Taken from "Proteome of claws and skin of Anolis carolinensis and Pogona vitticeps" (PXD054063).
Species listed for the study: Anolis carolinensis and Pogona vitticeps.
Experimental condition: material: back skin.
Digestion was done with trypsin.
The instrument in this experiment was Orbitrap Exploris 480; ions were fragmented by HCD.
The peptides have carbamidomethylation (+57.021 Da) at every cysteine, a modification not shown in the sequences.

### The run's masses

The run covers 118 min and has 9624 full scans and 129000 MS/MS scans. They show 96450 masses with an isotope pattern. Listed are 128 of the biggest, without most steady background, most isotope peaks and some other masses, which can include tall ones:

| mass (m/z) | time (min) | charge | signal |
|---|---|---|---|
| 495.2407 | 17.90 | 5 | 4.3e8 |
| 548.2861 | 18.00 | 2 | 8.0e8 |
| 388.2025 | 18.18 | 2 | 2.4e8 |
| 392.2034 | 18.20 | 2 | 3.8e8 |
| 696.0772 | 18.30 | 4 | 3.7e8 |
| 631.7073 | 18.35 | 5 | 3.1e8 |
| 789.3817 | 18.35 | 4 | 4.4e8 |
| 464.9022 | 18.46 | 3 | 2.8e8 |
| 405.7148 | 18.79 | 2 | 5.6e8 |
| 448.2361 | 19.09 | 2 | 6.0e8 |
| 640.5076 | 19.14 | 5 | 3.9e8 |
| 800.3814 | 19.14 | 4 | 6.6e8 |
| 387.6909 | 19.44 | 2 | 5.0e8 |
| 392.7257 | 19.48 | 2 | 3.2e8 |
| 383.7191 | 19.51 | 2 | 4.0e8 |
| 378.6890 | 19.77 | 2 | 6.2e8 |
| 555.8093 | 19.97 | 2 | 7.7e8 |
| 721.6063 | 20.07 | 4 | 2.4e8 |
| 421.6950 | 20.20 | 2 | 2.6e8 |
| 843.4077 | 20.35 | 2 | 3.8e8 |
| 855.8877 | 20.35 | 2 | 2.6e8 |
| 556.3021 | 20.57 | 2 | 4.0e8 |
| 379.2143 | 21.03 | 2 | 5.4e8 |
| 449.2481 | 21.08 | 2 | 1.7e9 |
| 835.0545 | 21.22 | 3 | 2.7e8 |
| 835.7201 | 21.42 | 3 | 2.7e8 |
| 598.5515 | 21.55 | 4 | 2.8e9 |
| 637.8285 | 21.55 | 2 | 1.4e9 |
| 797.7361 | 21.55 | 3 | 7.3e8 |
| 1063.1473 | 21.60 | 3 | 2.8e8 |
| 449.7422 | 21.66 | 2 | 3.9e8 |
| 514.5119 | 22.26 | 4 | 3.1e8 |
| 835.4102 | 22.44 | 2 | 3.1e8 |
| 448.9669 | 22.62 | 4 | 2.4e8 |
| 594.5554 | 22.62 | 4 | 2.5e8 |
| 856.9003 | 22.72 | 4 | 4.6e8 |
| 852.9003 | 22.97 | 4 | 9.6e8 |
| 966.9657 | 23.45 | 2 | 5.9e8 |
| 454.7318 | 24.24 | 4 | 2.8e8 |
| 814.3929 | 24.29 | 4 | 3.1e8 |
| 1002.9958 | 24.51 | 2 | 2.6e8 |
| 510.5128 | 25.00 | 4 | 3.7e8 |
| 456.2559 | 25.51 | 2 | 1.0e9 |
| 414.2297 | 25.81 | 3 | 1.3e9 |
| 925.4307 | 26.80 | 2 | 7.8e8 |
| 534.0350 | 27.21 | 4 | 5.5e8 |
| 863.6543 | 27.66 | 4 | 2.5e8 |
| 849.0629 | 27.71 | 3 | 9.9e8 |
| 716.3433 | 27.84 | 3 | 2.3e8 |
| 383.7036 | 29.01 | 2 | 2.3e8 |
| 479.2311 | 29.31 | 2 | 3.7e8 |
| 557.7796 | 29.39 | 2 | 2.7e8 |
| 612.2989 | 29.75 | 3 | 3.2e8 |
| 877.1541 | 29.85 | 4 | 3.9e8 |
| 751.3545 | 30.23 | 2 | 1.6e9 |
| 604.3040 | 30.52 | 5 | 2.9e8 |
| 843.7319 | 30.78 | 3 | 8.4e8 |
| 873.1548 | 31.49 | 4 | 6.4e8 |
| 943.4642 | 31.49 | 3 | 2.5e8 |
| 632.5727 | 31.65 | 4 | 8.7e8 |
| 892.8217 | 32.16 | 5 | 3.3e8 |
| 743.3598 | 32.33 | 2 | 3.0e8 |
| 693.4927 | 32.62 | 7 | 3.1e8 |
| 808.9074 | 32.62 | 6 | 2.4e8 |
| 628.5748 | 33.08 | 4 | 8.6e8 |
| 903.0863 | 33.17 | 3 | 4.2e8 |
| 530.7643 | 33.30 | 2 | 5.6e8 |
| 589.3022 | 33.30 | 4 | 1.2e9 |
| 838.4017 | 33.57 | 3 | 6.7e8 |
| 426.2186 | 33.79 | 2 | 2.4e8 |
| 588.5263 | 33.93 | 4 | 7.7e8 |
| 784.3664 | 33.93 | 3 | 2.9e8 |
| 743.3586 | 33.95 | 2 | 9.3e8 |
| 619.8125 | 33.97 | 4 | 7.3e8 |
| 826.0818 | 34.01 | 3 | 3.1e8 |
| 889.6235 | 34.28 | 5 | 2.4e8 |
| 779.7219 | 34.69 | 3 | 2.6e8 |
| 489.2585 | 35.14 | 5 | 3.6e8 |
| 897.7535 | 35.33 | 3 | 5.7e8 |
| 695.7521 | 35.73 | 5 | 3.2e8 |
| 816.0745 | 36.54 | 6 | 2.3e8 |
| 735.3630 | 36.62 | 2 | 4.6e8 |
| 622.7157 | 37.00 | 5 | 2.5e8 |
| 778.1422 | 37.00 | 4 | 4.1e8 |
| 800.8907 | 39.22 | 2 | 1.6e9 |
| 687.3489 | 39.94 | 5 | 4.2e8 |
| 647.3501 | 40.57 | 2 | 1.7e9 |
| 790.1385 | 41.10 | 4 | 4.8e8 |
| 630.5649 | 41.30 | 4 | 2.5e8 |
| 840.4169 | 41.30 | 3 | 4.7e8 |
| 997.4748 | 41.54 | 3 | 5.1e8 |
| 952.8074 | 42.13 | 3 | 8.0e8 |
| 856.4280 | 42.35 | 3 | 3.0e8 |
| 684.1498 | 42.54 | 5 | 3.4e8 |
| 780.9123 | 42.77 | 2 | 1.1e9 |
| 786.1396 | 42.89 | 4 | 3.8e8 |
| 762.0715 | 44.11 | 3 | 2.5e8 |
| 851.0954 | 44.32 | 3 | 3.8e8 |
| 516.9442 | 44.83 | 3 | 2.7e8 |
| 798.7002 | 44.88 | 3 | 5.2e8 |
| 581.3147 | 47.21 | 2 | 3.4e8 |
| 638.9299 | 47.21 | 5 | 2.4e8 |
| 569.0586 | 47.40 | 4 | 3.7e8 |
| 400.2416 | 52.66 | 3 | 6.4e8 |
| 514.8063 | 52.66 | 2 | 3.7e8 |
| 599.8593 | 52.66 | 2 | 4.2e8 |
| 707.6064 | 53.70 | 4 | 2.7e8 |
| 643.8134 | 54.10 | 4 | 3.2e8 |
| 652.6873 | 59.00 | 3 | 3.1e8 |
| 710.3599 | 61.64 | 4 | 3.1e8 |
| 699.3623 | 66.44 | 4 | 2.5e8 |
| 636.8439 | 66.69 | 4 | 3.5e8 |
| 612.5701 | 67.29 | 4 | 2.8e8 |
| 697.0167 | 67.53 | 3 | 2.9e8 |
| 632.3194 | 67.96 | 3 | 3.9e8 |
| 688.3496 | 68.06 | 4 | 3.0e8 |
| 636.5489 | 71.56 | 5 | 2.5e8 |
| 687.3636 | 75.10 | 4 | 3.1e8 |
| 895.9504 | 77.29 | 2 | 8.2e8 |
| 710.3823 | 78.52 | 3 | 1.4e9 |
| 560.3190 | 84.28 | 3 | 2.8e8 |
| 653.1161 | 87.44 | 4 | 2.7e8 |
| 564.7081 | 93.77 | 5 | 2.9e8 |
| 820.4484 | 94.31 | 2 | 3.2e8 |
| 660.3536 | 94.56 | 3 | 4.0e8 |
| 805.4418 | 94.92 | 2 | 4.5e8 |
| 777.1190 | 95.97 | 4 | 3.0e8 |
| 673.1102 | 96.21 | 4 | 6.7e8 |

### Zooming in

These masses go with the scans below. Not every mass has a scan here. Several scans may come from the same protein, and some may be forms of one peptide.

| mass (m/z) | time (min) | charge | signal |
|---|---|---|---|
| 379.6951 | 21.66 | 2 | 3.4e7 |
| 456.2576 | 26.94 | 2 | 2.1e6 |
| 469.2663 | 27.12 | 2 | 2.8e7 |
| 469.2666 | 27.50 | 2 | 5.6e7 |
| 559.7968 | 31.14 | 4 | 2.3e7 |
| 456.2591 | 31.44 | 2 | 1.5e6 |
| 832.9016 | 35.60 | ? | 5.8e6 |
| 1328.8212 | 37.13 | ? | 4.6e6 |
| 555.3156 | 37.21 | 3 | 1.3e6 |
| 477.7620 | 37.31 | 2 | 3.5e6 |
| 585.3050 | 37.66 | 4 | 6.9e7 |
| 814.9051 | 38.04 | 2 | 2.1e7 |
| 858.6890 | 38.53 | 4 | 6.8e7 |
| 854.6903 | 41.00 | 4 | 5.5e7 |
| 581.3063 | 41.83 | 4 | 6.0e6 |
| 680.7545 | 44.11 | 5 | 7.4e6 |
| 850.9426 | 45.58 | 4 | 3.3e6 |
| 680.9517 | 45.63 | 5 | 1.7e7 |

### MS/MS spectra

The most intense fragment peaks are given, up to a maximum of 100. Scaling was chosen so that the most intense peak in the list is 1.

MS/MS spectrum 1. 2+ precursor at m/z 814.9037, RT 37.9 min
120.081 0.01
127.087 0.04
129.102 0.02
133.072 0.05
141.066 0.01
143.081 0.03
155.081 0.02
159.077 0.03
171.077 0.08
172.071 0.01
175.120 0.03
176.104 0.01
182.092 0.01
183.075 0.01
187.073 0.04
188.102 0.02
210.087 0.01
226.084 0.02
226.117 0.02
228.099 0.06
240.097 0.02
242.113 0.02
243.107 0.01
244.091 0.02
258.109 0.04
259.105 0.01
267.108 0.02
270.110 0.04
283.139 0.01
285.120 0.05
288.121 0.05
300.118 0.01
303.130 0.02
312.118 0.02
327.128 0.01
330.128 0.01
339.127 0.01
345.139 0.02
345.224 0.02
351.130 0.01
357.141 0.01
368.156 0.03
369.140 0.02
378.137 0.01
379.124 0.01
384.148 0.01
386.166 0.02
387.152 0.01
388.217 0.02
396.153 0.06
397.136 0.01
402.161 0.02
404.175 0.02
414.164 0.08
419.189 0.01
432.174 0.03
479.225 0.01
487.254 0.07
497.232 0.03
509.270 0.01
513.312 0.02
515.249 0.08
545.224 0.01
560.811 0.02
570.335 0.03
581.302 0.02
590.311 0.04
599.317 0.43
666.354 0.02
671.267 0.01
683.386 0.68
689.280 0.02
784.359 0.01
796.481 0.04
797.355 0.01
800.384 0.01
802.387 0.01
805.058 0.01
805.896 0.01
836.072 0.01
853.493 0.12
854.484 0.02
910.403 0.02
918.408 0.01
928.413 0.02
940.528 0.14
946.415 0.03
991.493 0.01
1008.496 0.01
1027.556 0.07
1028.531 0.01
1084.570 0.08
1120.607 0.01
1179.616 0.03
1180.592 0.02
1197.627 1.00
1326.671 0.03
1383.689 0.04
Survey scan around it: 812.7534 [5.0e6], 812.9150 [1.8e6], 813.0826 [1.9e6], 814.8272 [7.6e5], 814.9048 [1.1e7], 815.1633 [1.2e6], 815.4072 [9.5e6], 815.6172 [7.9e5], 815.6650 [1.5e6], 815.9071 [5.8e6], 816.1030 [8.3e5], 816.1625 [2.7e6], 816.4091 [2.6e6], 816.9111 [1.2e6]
Identified fragments: y1 +R 175.120 | y3 +GL 345.224 | y5 +PA 513.312 | y6 +G 570.335 | y7 +P(ox) 683.386 | y9 +GL 853.493 | y10 +S 940.528 | y11 +S 1027.556 | y12 +G 1084.570 | y13 +P(ox) 1197.627 | y13^2+ 599.317 | y14 +E 1326.671 | y15 +G 1383.689 | b4 303.130 | b5 +E 432.174 | b6 +P(ox) 545.224 | b8 +GS 689.280 | b11 +SGL 946.415 | y7-NH3 666.354 | y13-H2O 1179.616 | y13-NH3 1180.592 | y13-H2O^2+ 590.311 | b3-H2O 228.099 | b4-H2O 285.120 | b5-H2O 414.164 | b8-H2O 671.267 | b11-H2O 928.413 | p-H2O^2+ 805.896 | int(GP-CO) 127.087 | int(TG-H2O) 141.066 | int(P(ox)G-CO) 143.081 | int(GP) 155.081 | int(TG) 159.077 | int(P(ox)G) 171.077 | int(GE) 187.073 | int(GPA) 226.117 | int(P(ox)GS-H2O) 240.097 | int(P(ox)GS) 258.109 | int(TGE-H2O) 270.110 | int(GPAG) 283.139 | int(TGE) 288.121 | int(GEP(ox)) 300.118 | int(P(ox)GSS) 345.139 | int(GEP(ox)G) 357.141 | int(EP(ox)GS) 387.152 | int(P(ox)GSSG) 402.161 | int(P(ox)GPAGL) 509.270 | int(P(ox)GSSGL) 515.249
Assignment: GSTGEP(ox)GSSGLP(ox)GPAGLR
Reliability: fairly confident
Also possible: none in contention
Source protein: Collagen alpha-2(I) chain (COL1A2, A0ABM5GML4)

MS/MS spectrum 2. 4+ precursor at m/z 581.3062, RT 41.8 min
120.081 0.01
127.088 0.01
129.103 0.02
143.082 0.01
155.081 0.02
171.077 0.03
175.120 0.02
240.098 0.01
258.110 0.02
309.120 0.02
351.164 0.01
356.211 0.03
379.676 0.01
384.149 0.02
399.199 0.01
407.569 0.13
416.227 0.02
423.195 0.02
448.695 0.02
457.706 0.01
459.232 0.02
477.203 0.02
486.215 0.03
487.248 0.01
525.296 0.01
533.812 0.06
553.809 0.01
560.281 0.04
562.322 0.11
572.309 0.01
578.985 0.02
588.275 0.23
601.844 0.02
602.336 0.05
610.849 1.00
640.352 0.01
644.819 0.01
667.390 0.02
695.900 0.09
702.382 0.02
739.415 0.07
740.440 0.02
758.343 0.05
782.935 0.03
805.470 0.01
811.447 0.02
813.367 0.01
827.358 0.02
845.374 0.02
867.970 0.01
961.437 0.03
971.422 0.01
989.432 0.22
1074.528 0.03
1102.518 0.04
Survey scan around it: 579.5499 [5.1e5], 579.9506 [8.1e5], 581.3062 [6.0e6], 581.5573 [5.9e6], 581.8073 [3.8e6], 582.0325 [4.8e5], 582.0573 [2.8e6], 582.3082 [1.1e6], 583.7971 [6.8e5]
Identified fragments: y1 +R 175.120 | y4 +PGS 416.227 | y11^2+ 533.812 | y11^3+ 356.211 | y12^2+ +G 562.322 | y13^2+ +P 610.849 | y13^3+ 407.569 | y14^2+ +L 667.390 | y15^2+ +G 695.900 | y16^2+ +S 739.415 | y17^2+ +S 782.935 | y18^2+ +G 811.447 | y19^2+ +P(ox) 867.970 | y19^3+ 578.985 | b5 459.232 | b6 +E 588.275 | b7^2+ +P(ox) 351.164 | b8 +G 758.343 | b8^2+ 379.676 | b9 +S 845.374 | b9^2+ 423.195 | b11 +SG 989.432 | b12 +L 1102.518 | y4-NH3 399.199 | y11-NH3^2+ 525.296 | y12-NH3^2+ 553.809 | y13-H2O^2+ 601.844 | y13-NH3^2+ 602.336 | b9-H2O 827.358 | b10-H2O^2+ 457.706 | b11-H2O 971.422 | b11-H2O^2+ 486.215 | a6 560.281 | a11 961.437 | a12 1074.528 | int(PG-CO) 127.088 | int(P(ox)G-CO) 143.082 | int(PG) 155.081 | int(P(ox)G) 171.077 | int(P(ox)GS-H2O) 240.098 | int(P(ox)GS) 258.110
Assignment: RGSTGEP(ox)GSSGLPGPAGLRGVPGSR
Reliability: fairly confident
Also possible: none in contention
Source protein: Collagen alpha-2(I) chain (COL1A2, A0ABM5GML4)

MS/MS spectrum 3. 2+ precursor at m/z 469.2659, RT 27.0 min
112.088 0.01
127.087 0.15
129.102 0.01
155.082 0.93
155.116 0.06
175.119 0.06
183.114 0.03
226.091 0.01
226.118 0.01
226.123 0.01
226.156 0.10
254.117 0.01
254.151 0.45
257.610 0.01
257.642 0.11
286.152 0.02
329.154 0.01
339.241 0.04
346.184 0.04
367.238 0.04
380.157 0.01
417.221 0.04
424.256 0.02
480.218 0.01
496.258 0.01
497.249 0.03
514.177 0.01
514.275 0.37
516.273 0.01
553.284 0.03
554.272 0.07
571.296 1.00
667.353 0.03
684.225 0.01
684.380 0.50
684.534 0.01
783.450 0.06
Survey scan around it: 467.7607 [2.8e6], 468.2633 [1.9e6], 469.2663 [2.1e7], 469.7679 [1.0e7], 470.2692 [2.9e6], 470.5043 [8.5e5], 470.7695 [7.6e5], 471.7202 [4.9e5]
Identified fragments: y1 +R 175.119 | y3 +GN 346.184 | y4 +A 417.221 | y5 +P 514.275 | y5^2+ 257.642 | y6 +G 571.296 | y6^2+ 286.152 | y7 +I 684.380 | y8 +V 783.450 | b2 +(+26)-AG 155.082 | b3 +V 254.151 | b4 +I 367.238 | b5 +G 424.256 | y3-NH3 329.154 | y5-NH3 497.249 | y6-NH3 554.272 | y7-NH3 667.353 | a2 127.087 | a3 226.156 | a4 339.241 | int(GPA) 226.118 | Imm-R-NH3 112.088
Assignment: (+26)-AGVIGPAGNR
Reliability: fairly confident
Also possible: none in contention
Source protein: Collagen alpha-2(I) chain (COL1A2, A0ABM5GML4)

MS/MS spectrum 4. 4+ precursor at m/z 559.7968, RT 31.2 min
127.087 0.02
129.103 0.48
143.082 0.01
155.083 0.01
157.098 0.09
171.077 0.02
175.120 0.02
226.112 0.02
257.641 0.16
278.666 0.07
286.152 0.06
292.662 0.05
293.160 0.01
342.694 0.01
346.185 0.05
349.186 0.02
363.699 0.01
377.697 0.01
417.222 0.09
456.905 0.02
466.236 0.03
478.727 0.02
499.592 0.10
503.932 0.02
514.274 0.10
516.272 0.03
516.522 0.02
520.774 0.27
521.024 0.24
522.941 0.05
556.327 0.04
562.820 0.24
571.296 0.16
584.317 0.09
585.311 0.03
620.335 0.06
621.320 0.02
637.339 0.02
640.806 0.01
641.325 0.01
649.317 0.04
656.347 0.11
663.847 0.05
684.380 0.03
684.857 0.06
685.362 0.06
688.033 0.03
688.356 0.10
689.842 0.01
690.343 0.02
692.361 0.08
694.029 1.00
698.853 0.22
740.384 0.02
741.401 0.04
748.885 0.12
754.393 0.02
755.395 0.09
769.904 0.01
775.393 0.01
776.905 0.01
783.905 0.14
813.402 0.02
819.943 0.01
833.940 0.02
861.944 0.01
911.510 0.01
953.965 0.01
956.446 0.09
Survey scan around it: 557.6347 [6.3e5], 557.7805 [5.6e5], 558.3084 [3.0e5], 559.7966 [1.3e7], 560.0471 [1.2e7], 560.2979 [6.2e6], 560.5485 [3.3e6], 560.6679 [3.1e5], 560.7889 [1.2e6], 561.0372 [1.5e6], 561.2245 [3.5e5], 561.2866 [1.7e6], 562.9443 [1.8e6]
Relative to scan 3, this peptide measures about 1298.64 Da heavier. Shared peaks include scan 3's y1, y3, y4, y5, y5^2+, y6, y6^2+ and y7.
Identified fragments: y1 +R 175.120 | y3 +GN 346.185 | y4 +A 417.222 | y5 +P 514.274 | y5^2+ 257.641 | y6 +G 571.296 | y6^2+ 286.152 | y7 +I 684.380 | y7^2+ 342.694 | y10 +AGV 911.510 | y12^2+ +GR 562.820 | y13^2+ +D 620.335 | y14^2+ +S 663.847 | y15^2+ +G 692.361 | y16^2+ +P(ox) 748.885 | y16^3+ 499.592 | y18^2+ +GL 833.940 | y20^3+ +SR 637.339 | y21^3+ +G 656.347 | y22^3+ +P(ox) 694.029 | y22^4+ 520.774 | b2 +GV 157.098 | b15^2+ 698.853 | b15^3+ 466.236 | b17^2+ +GV 776.905 | b19^2+ +IG 861.944 | b15-H2O^2+ 689.842 | b15-NH3^2+ 690.343 | a2 129.103 | int(GP-CO) 127.087 | int(P(ox)G-CO) 143.082 | int(GP) 155.083 | int(P(ox)G) 171.077 | int(P(ox)GSRGL) 584.317 | y22^4+ isotope 521.024
Assignment: GVP(ox)GSRGLP(ox)GSDGRAGVIGPAGNR
Reliability: leaning
Also possible: none in contention
Source protein: Collagen alpha-2(I) chain (COL1A2, A0ABM5GML4), if the peptide is right

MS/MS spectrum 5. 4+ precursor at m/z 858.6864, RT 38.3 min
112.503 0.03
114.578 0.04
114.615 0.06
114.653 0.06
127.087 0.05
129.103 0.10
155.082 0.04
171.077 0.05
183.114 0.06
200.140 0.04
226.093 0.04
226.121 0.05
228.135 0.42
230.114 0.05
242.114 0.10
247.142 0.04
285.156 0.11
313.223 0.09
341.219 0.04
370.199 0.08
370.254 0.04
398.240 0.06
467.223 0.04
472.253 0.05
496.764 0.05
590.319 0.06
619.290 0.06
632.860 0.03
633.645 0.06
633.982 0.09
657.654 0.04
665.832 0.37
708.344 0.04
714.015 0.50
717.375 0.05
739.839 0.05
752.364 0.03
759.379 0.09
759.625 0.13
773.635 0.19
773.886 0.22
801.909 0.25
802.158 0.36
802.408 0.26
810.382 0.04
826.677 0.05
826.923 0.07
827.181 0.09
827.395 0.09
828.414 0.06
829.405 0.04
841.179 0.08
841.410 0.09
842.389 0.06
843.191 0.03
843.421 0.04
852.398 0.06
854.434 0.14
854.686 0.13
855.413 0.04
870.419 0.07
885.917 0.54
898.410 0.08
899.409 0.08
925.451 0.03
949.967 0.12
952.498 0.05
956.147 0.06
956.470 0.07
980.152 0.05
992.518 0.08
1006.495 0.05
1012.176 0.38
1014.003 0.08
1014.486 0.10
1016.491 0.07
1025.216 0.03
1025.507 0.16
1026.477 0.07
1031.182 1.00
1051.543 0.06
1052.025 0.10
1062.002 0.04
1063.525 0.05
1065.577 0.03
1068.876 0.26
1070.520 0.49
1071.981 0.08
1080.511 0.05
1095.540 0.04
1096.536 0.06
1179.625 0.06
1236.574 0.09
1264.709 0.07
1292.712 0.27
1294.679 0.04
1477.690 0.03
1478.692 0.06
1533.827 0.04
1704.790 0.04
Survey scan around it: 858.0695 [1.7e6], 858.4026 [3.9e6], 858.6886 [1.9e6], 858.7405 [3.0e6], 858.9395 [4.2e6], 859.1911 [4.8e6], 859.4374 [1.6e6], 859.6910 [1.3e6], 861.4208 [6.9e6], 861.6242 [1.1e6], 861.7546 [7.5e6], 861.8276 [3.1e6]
Identified fragments: y7 717.375 | y10 +P(ox)GE 1016.491 | y13^2+ +TGR 665.832 | y18^2+ 885.917 | y19^2+ +K 949.967 | y19^3+ 633.645 | y21^2+ +GA 1014.003 | y22^2+ +P(ox) 1070.520 | y22^3+ 714.015 | y30^3+ 956.147 | y32^3+ +PA 1012.176 | y33^3+ +G 1031.182 | y34^3+ +I 1068.876 | y34^4+ 801.909 | y35^4+ +V 826.677 | b3 +AGV 228.135 | b4 +I 341.219 | b5 +G 398.240 | b14 1179.625 | b14^2+ 590.319 | b15 +L 1292.712 | b18 +P(ox)GA 1533.827 | b24^2+ 1051.543 | y8-H2O 828.414 | y22-NH3^2+ 1062.002 | a3 200.140 | a4 313.223 | p-NH3^4+ 854.434 | int(GP-CO) 127.087 | int(GP) 155.082 | int(P(ox)G) 171.077 | int(GPA) 226.121 | int(GAT) 230.114 | int(P(ox)GA) 242.114 | y19^3+ isotope 633.982 | y34^4+ isotope 802.158 | y34^4+ 2nd isotope 802.408 | y35^4+ isotope 826.923 | p-NH3^4+ isotope 854.686
Assignment: AGVIGPAGNRGATGLP(ox)GAKGPNGDTGRP(ox)GEP(ox)GLMGAR
Reliability: doubtful
Also possible: AGVIGPAGNRGATGLP(ox)GAKGPNGDTGRP(ox)GEPGLM(ox)GAR - doubtful
Positional isomers that this scan does not fully resolve.
Source protein: Collagen alpha-2(I) chain (COL1A2, A0ABM5GML4), if the peptide is right

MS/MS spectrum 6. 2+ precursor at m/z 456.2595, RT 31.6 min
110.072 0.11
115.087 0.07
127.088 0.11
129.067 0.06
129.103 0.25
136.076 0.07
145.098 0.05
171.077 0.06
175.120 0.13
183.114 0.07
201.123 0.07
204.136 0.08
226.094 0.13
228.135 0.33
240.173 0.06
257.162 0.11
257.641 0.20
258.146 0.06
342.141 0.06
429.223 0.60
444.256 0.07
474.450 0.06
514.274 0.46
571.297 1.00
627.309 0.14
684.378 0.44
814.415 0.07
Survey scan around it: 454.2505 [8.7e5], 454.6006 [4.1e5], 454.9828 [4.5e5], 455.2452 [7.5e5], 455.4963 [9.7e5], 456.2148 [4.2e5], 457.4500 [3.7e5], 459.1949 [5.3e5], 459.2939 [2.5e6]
Compared with scan 3, the neutral mass is about 26.01 Da lighter. Recurring here: scan 3's y1, y5, y5^2+, y6 and y7. Shifted by that mass: that scan's b2 to 129.067, b3 to 228.135.
Identified fragments: y1 +R 175.120 | y5 514.274 | y5^2+ 257.641 | y6 +G 571.297 | y7 +I 684.378 | b2 +AG 129.067 | b3 +V 228.135
Assignment: AGVIGPAGNR
Reliability: confident
Also possible: none in contention
Source protein: Collagen alpha-2(I) chain (COL1A2, A0ABM5GML4)

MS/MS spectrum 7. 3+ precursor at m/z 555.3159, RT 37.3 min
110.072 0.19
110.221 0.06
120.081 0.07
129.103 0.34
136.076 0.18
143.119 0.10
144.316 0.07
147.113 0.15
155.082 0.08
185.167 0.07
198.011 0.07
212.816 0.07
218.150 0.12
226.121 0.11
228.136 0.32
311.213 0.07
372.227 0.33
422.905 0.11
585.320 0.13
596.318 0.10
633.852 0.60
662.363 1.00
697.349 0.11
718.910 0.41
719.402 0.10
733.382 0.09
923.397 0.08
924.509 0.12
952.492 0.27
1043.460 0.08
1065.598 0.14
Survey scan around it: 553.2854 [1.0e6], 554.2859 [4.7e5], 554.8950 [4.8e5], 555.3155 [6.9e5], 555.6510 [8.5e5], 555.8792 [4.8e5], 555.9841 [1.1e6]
Identified fragments: y1 +K 147.113 | y2 +A 218.150 | y4 +PG 372.227 | y13^2+ 585.320 | y14^2+ +P 633.852 | y15^2+ +G 662.363 | y16^2+ +I 718.910 | b3 +AGV 228.136 | y1-H2O 129.103 | int(GP) 155.082 | int(GPA) 226.121
Assignment: AGVIGPAGNRGATGLPGAK
Reliability: fairly confident
Also possible: none in contention
Source protein: Collagen alpha-2(I) chain (COL1A2, A0ABM5GML4)

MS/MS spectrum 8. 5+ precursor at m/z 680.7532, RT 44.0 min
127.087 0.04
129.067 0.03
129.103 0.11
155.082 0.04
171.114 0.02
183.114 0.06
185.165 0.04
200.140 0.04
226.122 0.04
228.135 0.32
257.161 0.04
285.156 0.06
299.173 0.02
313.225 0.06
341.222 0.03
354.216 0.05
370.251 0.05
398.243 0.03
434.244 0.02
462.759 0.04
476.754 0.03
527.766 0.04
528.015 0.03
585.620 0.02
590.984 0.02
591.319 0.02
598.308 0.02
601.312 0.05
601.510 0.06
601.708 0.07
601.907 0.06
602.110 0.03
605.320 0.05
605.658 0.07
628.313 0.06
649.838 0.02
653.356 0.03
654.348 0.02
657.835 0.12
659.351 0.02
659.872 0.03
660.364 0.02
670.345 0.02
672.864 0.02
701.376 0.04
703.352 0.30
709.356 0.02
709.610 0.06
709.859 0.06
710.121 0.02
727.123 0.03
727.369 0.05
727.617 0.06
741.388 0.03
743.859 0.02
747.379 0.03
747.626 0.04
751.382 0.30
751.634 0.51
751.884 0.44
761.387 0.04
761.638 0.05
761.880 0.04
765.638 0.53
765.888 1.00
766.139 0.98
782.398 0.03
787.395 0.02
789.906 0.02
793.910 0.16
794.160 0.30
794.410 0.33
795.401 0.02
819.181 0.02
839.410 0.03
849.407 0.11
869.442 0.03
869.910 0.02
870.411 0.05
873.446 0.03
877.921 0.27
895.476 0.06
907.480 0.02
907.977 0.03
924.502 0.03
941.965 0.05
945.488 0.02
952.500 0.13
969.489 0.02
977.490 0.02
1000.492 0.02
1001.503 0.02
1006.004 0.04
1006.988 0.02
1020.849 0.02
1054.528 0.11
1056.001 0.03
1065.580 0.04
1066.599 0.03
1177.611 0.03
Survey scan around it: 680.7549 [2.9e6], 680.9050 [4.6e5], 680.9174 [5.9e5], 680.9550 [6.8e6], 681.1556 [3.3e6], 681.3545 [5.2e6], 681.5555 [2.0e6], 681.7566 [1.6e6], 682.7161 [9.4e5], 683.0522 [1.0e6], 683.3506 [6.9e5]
Identified fragments: y10 1000.492 | y13^2+ +TGR 657.835 | y15^2+ +GD 743.859 | y17^2+ +PN 849.407 | y18^2+ +G 877.921 | y18^3+ 585.620 | y19^2+ +K 941.965 | y19^3+ 628.313 | y20^2+ +A 977.490 | y21^2+ +G 1006.004 | y22^2+ +P 1054.528 | y22^3+ 703.352 | y30^3+ 945.488 | y32^3+ +PA 1001.503 | b2 +AG 129.067 | b3 +V 228.135 | b4 +I 341.222 | b5 +G 398.243 | y12-H2O^2+ 598.308 | a3 200.140 | a4 313.225
Assignment: AGVIGPAGNRGATGLPGAKGPNGDTGRPGEPGLM(ox)GAR
Reliability: leaning
Also possible: AGVIGPAGNRGATGLPGAKGPNGDTGRP(ox)GEPGLMGAR - doubtful
Positional isomers that this scan does not fully resolve.
Source protein: Collagen alpha-2(I) chain (COL1A2, A0ABM5GML4)

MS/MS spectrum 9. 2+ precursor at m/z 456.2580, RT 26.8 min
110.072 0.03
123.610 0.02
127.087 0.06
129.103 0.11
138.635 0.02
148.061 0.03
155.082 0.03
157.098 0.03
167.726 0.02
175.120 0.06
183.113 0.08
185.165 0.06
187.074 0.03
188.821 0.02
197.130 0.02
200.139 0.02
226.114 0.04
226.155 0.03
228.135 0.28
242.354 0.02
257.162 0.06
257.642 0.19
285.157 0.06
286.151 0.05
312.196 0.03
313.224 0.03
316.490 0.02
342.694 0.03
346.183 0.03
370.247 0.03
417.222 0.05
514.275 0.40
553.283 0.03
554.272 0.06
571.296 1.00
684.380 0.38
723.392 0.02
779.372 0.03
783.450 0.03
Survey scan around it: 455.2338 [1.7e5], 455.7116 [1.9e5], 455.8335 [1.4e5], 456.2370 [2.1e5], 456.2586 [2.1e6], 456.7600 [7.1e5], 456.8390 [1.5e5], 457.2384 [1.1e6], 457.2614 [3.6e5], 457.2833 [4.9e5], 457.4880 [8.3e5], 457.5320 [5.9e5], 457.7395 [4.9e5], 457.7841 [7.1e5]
Same precursor as scan 6, but 5 min earlier. The peaks in common include scan 6's b3, y1, y5, y5^2+, y6 and y7.
Identified fragments: y1 +R 175.120 | y3 +GN 346.183 | y4 +A 417.222 | y5 +P 514.275 | y5^2+ 257.642 | y6 +G 571.296 | y6^2+ 286.151 | y7 +I 684.380 | y7^2+ 342.694 | y8 +V 783.450 | b3 +AGV 228.135 | y6-NH3 554.272 | a3 200.139 | int(GP-CO) 127.087 | int(GV-CO) 129.103 | int(GP) 155.082 | int(GV) 157.098
Assignment: AGVIGPAGNR
Reliability: confident
Also possible: none in contention
Source protein: Collagen alpha-2(I) chain (COL1A2, A0ABM5GML4)

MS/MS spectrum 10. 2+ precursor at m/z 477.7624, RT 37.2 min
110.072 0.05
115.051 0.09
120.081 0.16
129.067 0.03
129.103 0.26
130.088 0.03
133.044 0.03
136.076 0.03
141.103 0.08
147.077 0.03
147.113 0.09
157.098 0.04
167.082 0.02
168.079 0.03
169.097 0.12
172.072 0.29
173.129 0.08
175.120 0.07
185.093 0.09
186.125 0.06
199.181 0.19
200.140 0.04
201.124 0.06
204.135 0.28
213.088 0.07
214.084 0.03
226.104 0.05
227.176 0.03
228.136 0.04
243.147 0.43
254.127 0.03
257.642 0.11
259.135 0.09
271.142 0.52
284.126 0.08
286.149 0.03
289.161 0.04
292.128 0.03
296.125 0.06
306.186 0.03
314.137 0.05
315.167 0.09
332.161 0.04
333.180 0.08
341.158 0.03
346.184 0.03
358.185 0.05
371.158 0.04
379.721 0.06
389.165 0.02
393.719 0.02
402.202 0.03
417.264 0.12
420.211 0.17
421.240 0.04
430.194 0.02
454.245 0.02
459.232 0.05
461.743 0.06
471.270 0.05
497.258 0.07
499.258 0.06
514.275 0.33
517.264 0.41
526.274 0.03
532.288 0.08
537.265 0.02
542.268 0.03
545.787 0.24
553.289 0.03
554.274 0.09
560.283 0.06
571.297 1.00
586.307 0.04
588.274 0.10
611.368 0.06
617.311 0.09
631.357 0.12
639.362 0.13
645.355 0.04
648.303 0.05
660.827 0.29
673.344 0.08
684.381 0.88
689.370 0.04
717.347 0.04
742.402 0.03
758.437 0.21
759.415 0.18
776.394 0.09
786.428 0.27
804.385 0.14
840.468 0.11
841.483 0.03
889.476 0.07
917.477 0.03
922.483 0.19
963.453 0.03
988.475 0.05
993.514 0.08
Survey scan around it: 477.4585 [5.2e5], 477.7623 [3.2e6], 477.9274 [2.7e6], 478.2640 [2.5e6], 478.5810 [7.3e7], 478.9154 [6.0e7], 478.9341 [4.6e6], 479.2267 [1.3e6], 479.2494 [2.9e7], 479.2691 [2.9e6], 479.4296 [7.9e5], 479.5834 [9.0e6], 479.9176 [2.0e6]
Relative to scan 6, the neutral mass is about 43.01 Da heavier. Recurring here: scan 6's y1, y5, y5^2+, y6 and y7. Shifted by that mass: that scan's b2 to 172.072, b3 to 271.142.
Identified fragments: y1 +R 175.120 | y2 +N 289.161 | y3 +G 346.184 | y5 +PA 514.275 | y5^2+ 257.642 | y6 +G 571.297 | y6^2+ 286.149 | y7 +I 684.381 | y9 +GV 840.468 | b1 +(carb)-A 115.051 | b2 +G 172.072 | b3 +V 271.142 | y6-NH3 554.274 | a3 243.147
Assignment: (carb)-AGVIGPAGNR
Reliability: fairly confident
Also possible: none in contention
Source protein: Collagen alpha-2(I) chain (COL1A2, A0ABM5GML4)

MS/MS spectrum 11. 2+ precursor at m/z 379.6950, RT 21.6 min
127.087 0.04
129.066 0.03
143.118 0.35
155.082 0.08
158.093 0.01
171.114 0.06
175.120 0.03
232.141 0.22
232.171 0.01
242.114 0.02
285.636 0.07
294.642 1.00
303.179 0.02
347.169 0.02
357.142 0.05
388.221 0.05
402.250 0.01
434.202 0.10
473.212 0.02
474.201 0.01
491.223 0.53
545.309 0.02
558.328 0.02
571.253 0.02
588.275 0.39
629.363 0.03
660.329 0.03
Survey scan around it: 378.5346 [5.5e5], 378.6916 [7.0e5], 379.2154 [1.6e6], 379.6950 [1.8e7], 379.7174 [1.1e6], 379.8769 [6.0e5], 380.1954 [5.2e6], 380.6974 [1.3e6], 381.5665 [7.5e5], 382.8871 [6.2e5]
Identified fragments: y1 +R 175.120 | y2 +G 232.141 | y3 +D 347.169 | y4 +S 434.202 | y5 +G 491.223 | y6 +P 588.275 | y6^2+ 294.642 | b2 +GL 171.114 | y1-NH3 158.093 | y5-H2O 473.212 | y5-NH3 474.201 | y6-NH3 571.253 | y6-H2O^2+ 285.636 | a2 143.118 | int(PG-CO) 127.087 | int(PG) 155.082 | int(PGS) 242.114 | int(PGSD) 357.142
Assignment: GLPGSDGR
Reliability: confident
Also possible: none in contention
Source protein: Collagen alpha-2(I) chain (COL1A2, A0ABM5GML4)

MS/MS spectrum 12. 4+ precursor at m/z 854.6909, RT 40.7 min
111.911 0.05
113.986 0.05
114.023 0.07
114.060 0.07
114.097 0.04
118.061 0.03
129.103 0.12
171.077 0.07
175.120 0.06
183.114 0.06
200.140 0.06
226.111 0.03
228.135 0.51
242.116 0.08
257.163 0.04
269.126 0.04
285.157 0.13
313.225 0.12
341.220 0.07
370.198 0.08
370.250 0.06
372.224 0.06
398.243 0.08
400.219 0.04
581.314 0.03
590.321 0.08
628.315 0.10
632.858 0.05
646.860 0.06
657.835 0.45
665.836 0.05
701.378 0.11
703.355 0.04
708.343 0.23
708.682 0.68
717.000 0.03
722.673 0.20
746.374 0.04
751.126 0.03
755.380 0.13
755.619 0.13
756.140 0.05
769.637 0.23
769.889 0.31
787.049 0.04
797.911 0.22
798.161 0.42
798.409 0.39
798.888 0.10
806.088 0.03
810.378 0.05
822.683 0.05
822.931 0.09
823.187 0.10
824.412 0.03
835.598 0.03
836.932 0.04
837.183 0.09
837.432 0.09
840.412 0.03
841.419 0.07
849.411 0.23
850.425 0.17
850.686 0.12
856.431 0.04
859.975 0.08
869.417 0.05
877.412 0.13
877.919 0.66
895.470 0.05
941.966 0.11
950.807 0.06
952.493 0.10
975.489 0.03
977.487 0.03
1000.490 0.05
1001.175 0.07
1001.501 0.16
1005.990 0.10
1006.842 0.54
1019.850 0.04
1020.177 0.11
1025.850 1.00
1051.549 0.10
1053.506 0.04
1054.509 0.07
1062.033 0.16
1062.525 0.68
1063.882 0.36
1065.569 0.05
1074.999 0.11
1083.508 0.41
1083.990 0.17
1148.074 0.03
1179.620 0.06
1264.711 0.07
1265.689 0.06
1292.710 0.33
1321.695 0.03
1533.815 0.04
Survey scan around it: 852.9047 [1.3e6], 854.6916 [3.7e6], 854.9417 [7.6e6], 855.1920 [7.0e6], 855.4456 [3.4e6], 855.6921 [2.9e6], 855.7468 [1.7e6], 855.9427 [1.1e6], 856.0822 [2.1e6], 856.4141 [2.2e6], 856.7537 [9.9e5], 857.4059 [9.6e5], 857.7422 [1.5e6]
Identified fragments: y1 +R 175.120 | y7 701.378 | y10 +P(ox)GE 1000.490 | y13^2+ +TGR 657.835 | y17^2+ 849.411 | y18^2+ +G 877.919 | y19^2+ +K 941.966 | y19^3+ 628.315 | y20^2+ +A 977.487 | y21^2+ +G 1005.990 | y22^2+ +P(ox) 1062.525 | y22^3+ 708.682 | y23^3+ +L 746.374 | y30^3+ 950.807 | y32^3+ +PA 1006.842 | y33^3+ +G 1025.850 | y34^4+ +I 797.911 | y36^4+ +GV 836.932 | b3 +AGV 228.135 | b4 +I 341.220 | b5 +G 398.243 | b14 1179.620 | b14^2+ 590.321 | b15 +L 1292.710 | b15^2+ 646.860 | b18 +P(ox)GA 1533.815 | b20^2+ +KG 859.975 | b24^2+ 1051.549 | b27^3+ +TGR 806.088 | y17-H2O^2+ 840.412 | y22-H2O^2+ 1053.506 | b14-H2O^2+ 581.314 | a3 200.140 | a4 313.225 | a15 1264.711 | p-NH3^4+ 850.425 | int(P(ox)G) 171.077 | int(P(ox)GA) 242.116 | int(GAK) 257.163 | int(GPN) 269.126 | y34^4+ isotope 798.161 | y34^4+ 2nd isotope 798.409 | y36^4+ isotope 837.183 | y36^4+ 2nd isotope 837.432
Assignment: AGVIGPAGNRGATGLP(ox)GAKGPNGDTGRP(ox)GEPGLMGAR
Reliability: doubtful
Also possible: none in contention
Source protein: Collagen alpha-2(I) chain (COL1A2, A0ABM5GML4), if the peptide is right

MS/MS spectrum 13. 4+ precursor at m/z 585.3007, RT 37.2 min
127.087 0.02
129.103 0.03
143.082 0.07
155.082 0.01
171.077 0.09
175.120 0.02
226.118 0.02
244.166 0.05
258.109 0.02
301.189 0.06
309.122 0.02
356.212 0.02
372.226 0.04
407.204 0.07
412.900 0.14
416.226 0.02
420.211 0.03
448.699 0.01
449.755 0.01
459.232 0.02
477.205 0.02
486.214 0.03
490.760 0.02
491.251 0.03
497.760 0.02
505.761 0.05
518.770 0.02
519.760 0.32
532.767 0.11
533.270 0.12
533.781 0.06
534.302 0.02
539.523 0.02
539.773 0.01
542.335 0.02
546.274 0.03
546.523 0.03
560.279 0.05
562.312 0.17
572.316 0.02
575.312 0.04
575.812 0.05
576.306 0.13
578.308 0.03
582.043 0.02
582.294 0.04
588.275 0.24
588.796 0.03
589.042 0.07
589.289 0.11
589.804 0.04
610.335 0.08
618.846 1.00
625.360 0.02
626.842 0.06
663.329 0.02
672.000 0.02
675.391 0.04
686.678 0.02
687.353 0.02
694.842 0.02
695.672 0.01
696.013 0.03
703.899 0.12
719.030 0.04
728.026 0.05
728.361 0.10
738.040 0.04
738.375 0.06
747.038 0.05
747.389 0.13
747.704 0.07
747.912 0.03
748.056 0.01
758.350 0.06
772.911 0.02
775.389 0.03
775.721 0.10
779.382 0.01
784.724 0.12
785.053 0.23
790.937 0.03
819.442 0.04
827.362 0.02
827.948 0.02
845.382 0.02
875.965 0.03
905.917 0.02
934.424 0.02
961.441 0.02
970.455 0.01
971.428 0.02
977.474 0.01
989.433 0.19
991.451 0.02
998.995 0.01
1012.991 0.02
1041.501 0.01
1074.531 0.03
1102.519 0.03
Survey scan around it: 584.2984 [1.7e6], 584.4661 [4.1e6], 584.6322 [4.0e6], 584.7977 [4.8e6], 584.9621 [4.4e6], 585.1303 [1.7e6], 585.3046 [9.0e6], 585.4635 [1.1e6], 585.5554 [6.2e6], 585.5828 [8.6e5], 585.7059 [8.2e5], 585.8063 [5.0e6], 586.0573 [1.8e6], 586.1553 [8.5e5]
Identified fragments: y1 +R 175.120 | y4 +PGS 416.226 | y6 +GV 572.316 | y11^3+ 356.212 | y13^2+ +P(ox)G 618.846 | y13^3+ 412.900 | y14^2+ +L 675.391 | y15^2+ +G 703.899 | y17^2+ +SS 790.937 | y18^2+ +G 819.442 | y19^2+ +P(ox) 875.965 | b5 459.232 | b6 +E 588.275 | b8 +P(ox)G 758.350 | b9 +S 845.382 | b11 +SG 989.433 | b12 +L 1102.519 | y13-NH3^2+ 610.335 | b9-H2O 827.362 | b11-H2O 971.428 | b11-H2O^2+ 486.214 | a6 560.279 | a11 961.441 | int(GP-CO) 127.087 | int(P(ox)G-CO) 143.082 | int(GP) 155.082 | int(P(ox)G) 171.077 | int(GPA) 226.118 | int(P(ox)GS) 258.109
Assignment: RGSTGEP(ox)GSSGLP(ox)GPAGLRGVPGSR
Reliability: tentative
Also possible: none in contention
Source protein: Collagen alpha-2(I) chain (COL1A2, A0ABM5GML4), if the peptide is right

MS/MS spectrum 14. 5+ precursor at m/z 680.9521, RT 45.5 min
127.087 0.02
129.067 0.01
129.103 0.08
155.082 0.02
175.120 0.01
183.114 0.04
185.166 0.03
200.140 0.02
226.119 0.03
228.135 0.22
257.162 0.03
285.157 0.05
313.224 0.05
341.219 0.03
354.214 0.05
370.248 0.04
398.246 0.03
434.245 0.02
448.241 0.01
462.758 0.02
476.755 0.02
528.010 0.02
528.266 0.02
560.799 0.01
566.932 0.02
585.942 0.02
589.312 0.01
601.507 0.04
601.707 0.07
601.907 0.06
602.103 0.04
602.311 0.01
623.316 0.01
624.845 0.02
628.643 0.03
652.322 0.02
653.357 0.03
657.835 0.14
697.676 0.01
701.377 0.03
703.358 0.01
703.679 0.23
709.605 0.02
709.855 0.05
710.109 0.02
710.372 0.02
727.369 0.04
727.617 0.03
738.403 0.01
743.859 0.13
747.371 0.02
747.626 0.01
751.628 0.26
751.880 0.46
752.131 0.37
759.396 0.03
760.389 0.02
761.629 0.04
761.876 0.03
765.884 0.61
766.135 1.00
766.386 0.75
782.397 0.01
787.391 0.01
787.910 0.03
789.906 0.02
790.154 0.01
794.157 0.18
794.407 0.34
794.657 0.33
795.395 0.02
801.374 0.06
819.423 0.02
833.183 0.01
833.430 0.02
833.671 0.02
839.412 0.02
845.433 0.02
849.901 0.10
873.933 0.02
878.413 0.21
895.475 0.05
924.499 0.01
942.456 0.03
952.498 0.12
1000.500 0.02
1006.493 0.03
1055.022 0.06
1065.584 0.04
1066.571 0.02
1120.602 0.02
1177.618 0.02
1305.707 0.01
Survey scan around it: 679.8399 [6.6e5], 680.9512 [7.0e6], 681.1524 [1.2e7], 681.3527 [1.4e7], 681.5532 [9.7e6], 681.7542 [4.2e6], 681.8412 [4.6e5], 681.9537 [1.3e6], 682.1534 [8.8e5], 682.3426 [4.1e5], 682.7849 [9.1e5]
Relative to scan 6, the neutral mass is about 2489.22 Da heavier. The peaks in common include that scan's b2, b3 and y1.
Identified fragments: y1 +R 175.120 | y7 701.377 | y10 +P(ox)GE 1000.500 | y13^2+ +TGR 657.835 | y15^2+ +GD 743.859 | y16^2+ +N(deam) 801.374 | y17^2+ +P 849.901 | y17^3+ 566.932 | y18^2+ +G 878.413 | y18^3+ 585.942 | y19^2+ +K 942.456 | y19^3+ 628.643 | y20^3+ +A 652.322 | y21^2+ +G 1006.493 | y22^2+ +P 1055.022 | y22^3+ 703.679 | y24^3+ +GL 760.389 | b2 +AG 129.067 | b3 +V 228.135 | b4 +I 341.219 | b5 +G 398.246 | a3 200.140 | a4 313.224 | a5 370.248
Assignment: AGVIGPAGNRGATGLPGAKGPN(deam)GDTGRP(ox)GEPGLMGAR
Reliability: leaning
Also possible: AGVIGPAGNRGATGLPGAKGPN(deam)GDTGRPGEP(ox)GLMGAR - doubtful
Positional isomers that this scan does not fully resolve.
Source protein: Collagen alpha-2(I) chain (COL1A2, A0ABM5GML4)

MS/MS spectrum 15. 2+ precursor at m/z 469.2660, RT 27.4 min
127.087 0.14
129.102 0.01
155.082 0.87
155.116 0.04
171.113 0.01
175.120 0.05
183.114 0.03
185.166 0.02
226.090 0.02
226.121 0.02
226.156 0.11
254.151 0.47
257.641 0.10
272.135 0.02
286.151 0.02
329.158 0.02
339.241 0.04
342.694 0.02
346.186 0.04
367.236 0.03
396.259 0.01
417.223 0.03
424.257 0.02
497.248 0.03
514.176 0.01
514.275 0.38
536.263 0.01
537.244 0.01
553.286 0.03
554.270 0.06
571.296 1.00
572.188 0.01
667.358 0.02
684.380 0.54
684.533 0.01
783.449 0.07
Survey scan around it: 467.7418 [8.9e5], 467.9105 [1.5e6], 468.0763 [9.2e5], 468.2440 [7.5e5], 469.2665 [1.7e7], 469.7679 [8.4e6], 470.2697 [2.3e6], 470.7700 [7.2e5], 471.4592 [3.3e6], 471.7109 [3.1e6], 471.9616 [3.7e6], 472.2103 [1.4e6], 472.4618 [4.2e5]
Same precursor as scan 3 and at about the same time. The peaks in common include scan 3's y3, y4, y5, y5^2+, y6, y6^2+, y7 and y8.
Identified fragments: y1 +R 175.120 | y3 +GN 346.186 | y4 +A 417.223 | y5 +P 514.275 | y5^2+ 257.641 | y6 +G 571.296 | y6^2+ 286.151 | y7 +I 684.380 | y7^2+ 342.694 | y8 +V 783.449 | b2 +(+26)-AG 155.082 | b3 +V 254.151 | b4 +I 367.236 | b5 +G 424.257 | y2-NH3 272.135 | y3-NH3 329.158 | y5-NH3 497.248 | y6-NH3 554.270 | y7-NH3 667.358 | a2 127.087 | a3 226.156 | a4 339.241 | a5 396.259 | int(IG) 171.113 | int(GPA) 226.121
Assignment: (+26)-AGVIGPAGNR
Reliability: fairly confident
Also possible: none in contention
Source protein: Collagen alpha-2(I) chain (COL1A2, A0ABM5GML4)

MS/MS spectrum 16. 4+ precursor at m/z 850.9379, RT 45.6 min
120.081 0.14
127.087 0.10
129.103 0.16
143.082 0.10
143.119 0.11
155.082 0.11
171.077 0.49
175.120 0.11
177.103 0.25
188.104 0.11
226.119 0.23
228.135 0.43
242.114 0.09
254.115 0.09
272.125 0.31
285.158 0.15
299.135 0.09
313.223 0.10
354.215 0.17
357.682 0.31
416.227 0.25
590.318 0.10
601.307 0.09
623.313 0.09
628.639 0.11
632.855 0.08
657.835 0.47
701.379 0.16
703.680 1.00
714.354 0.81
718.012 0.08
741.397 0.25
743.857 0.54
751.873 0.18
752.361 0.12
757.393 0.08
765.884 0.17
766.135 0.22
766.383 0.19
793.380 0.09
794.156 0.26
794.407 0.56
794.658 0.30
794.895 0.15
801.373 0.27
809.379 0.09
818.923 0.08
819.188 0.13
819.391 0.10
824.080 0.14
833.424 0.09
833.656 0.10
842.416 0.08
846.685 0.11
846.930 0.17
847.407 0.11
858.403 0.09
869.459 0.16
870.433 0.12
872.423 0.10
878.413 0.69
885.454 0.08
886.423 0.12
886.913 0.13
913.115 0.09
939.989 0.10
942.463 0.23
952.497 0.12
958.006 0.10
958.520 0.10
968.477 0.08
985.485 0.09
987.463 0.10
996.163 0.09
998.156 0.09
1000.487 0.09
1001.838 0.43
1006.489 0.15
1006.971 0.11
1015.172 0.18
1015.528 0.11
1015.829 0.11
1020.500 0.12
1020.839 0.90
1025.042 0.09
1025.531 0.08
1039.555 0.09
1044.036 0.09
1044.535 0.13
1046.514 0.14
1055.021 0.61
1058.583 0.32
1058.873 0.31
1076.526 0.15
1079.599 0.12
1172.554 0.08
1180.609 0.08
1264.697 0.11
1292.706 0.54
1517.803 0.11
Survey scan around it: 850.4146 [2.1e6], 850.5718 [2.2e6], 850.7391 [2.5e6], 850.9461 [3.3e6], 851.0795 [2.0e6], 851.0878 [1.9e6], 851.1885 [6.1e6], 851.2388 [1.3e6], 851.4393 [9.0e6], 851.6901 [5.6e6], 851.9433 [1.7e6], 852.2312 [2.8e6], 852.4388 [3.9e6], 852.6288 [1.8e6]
Identified fragments: y1 +R 175.120 | y7 701.379 | y10 +P(ox)GE 1000.487 | y13^2+ +TGR 657.835 | y15^2+ +GD 743.857 | y16^2+ +N(deam) 801.373 | y18^2+ +GP 878.413 | y19^2+ +K 942.463 | y19^3+ 628.639 | y21^2+ +GA 1006.489 | y22^2+ +P 1055.021 | y22^3+ 703.680 | y32^3+ 1001.838 | y33^3+ +G 1020.839 | y34^4+ +I 794.156 | y35^4+ +V 818.923 | b3 +AGV 228.135 | b14^2+ 590.318 | b15 +L 1292.706 | b18 +PGA 1517.803 | b22^2+ 958.006 | b24^2+ +GD 1044.036 | y22-NH3^2+ 1046.514 | p-NH3^4+ 846.685 | int(GPA) 226.119 | int(PGAK) 354.215 | y34^4+ isotope 794.407 | y34^4+ 2nd isotope 794.658 | p-NH3^4+ isotope 846.930 | b24^2+ isotope 1044.535
Assignment: AGVIGPAGNRGATGLPGAKGPN(deam)GDTGRP(ox)GEPGLMGAR
Reliability: fairly confident
Also possible: none in contention
Source protein: Collagen alpha-2(I) chain (COL1A2, A0ABM5GML4)

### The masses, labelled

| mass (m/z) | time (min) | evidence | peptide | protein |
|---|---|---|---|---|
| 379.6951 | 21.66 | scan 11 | GLPGSDGR | COL1A2 |
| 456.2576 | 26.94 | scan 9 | AGVIGPAGNR | COL1A2 |
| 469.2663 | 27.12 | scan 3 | (+26)-AGVIGPAGNR | COL1A2 |
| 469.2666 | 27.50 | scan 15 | (+26)-AGVIGPAGNR | COL1A2 |
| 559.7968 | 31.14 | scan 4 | GVP(ox)GSRGLP(ox)GSDGRAGVIGPAGNR (uncertain) | COL1A2, if the peptide is right |
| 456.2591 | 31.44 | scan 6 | AGVIGPAGNR | COL1A2 |
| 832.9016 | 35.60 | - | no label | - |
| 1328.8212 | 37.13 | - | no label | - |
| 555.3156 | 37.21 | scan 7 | AGVIGPAGNRGATGLPGAK | COL1A2 |
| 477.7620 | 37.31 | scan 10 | (carb)-AGVIGPAGNR | COL1A2 |
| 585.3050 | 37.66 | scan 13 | RGSTGEP(ox)GSSGLP(ox)GPAGLRGVPGSR (only a guess) | COL1A2, if the peptide is right |
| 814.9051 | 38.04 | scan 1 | GSTGEP(ox)GSSGLP(ox)GPAGLR | COL1A2 |
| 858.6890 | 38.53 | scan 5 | AGVIGPAGNRGATGLP(ox)GAKGPNGDTGRP(ox)GEP(ox)GLMGAR (only a guess) | COL1A2, if the peptide is right |
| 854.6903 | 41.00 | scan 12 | AGVIGPAGNRGATGLP(ox)GAKGPNGDTGRP(ox)GEPGLMGAR (only a guess) | COL1A2, if the peptide is right |
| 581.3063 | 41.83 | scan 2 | RGSTGEP(ox)GSSGLPGPAGLRGVPGSR | COL1A2 |
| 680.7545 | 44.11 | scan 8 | AGVIGPAGNRGATGLPGAKGPNGDTGRPGEPGLM(ox)GAR (site uncertain) | COL1A2 |
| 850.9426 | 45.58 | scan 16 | AGVIGPAGNRGATGLPGAKGPN(deam)GDTGRP(ox)GEPGLMGAR | COL1A2 |
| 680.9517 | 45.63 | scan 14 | AGVIGPAGNRGATGLPGAKGPN(deam)GDTGRP(ox)GEPGLMGAR (site uncertain) | COL1A2 |

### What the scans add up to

- Scans 1, 2, 3, 6, 7, 8, 9, 10, 11, 14, 15 and 16: 6 peptides of Collagen alpha-2(I) chain (COL1A2, A0ABM5GML4). These scans cover residues 362-431 of its 1345 residues. Scans 4, 5, 12 and 13 may belong here too.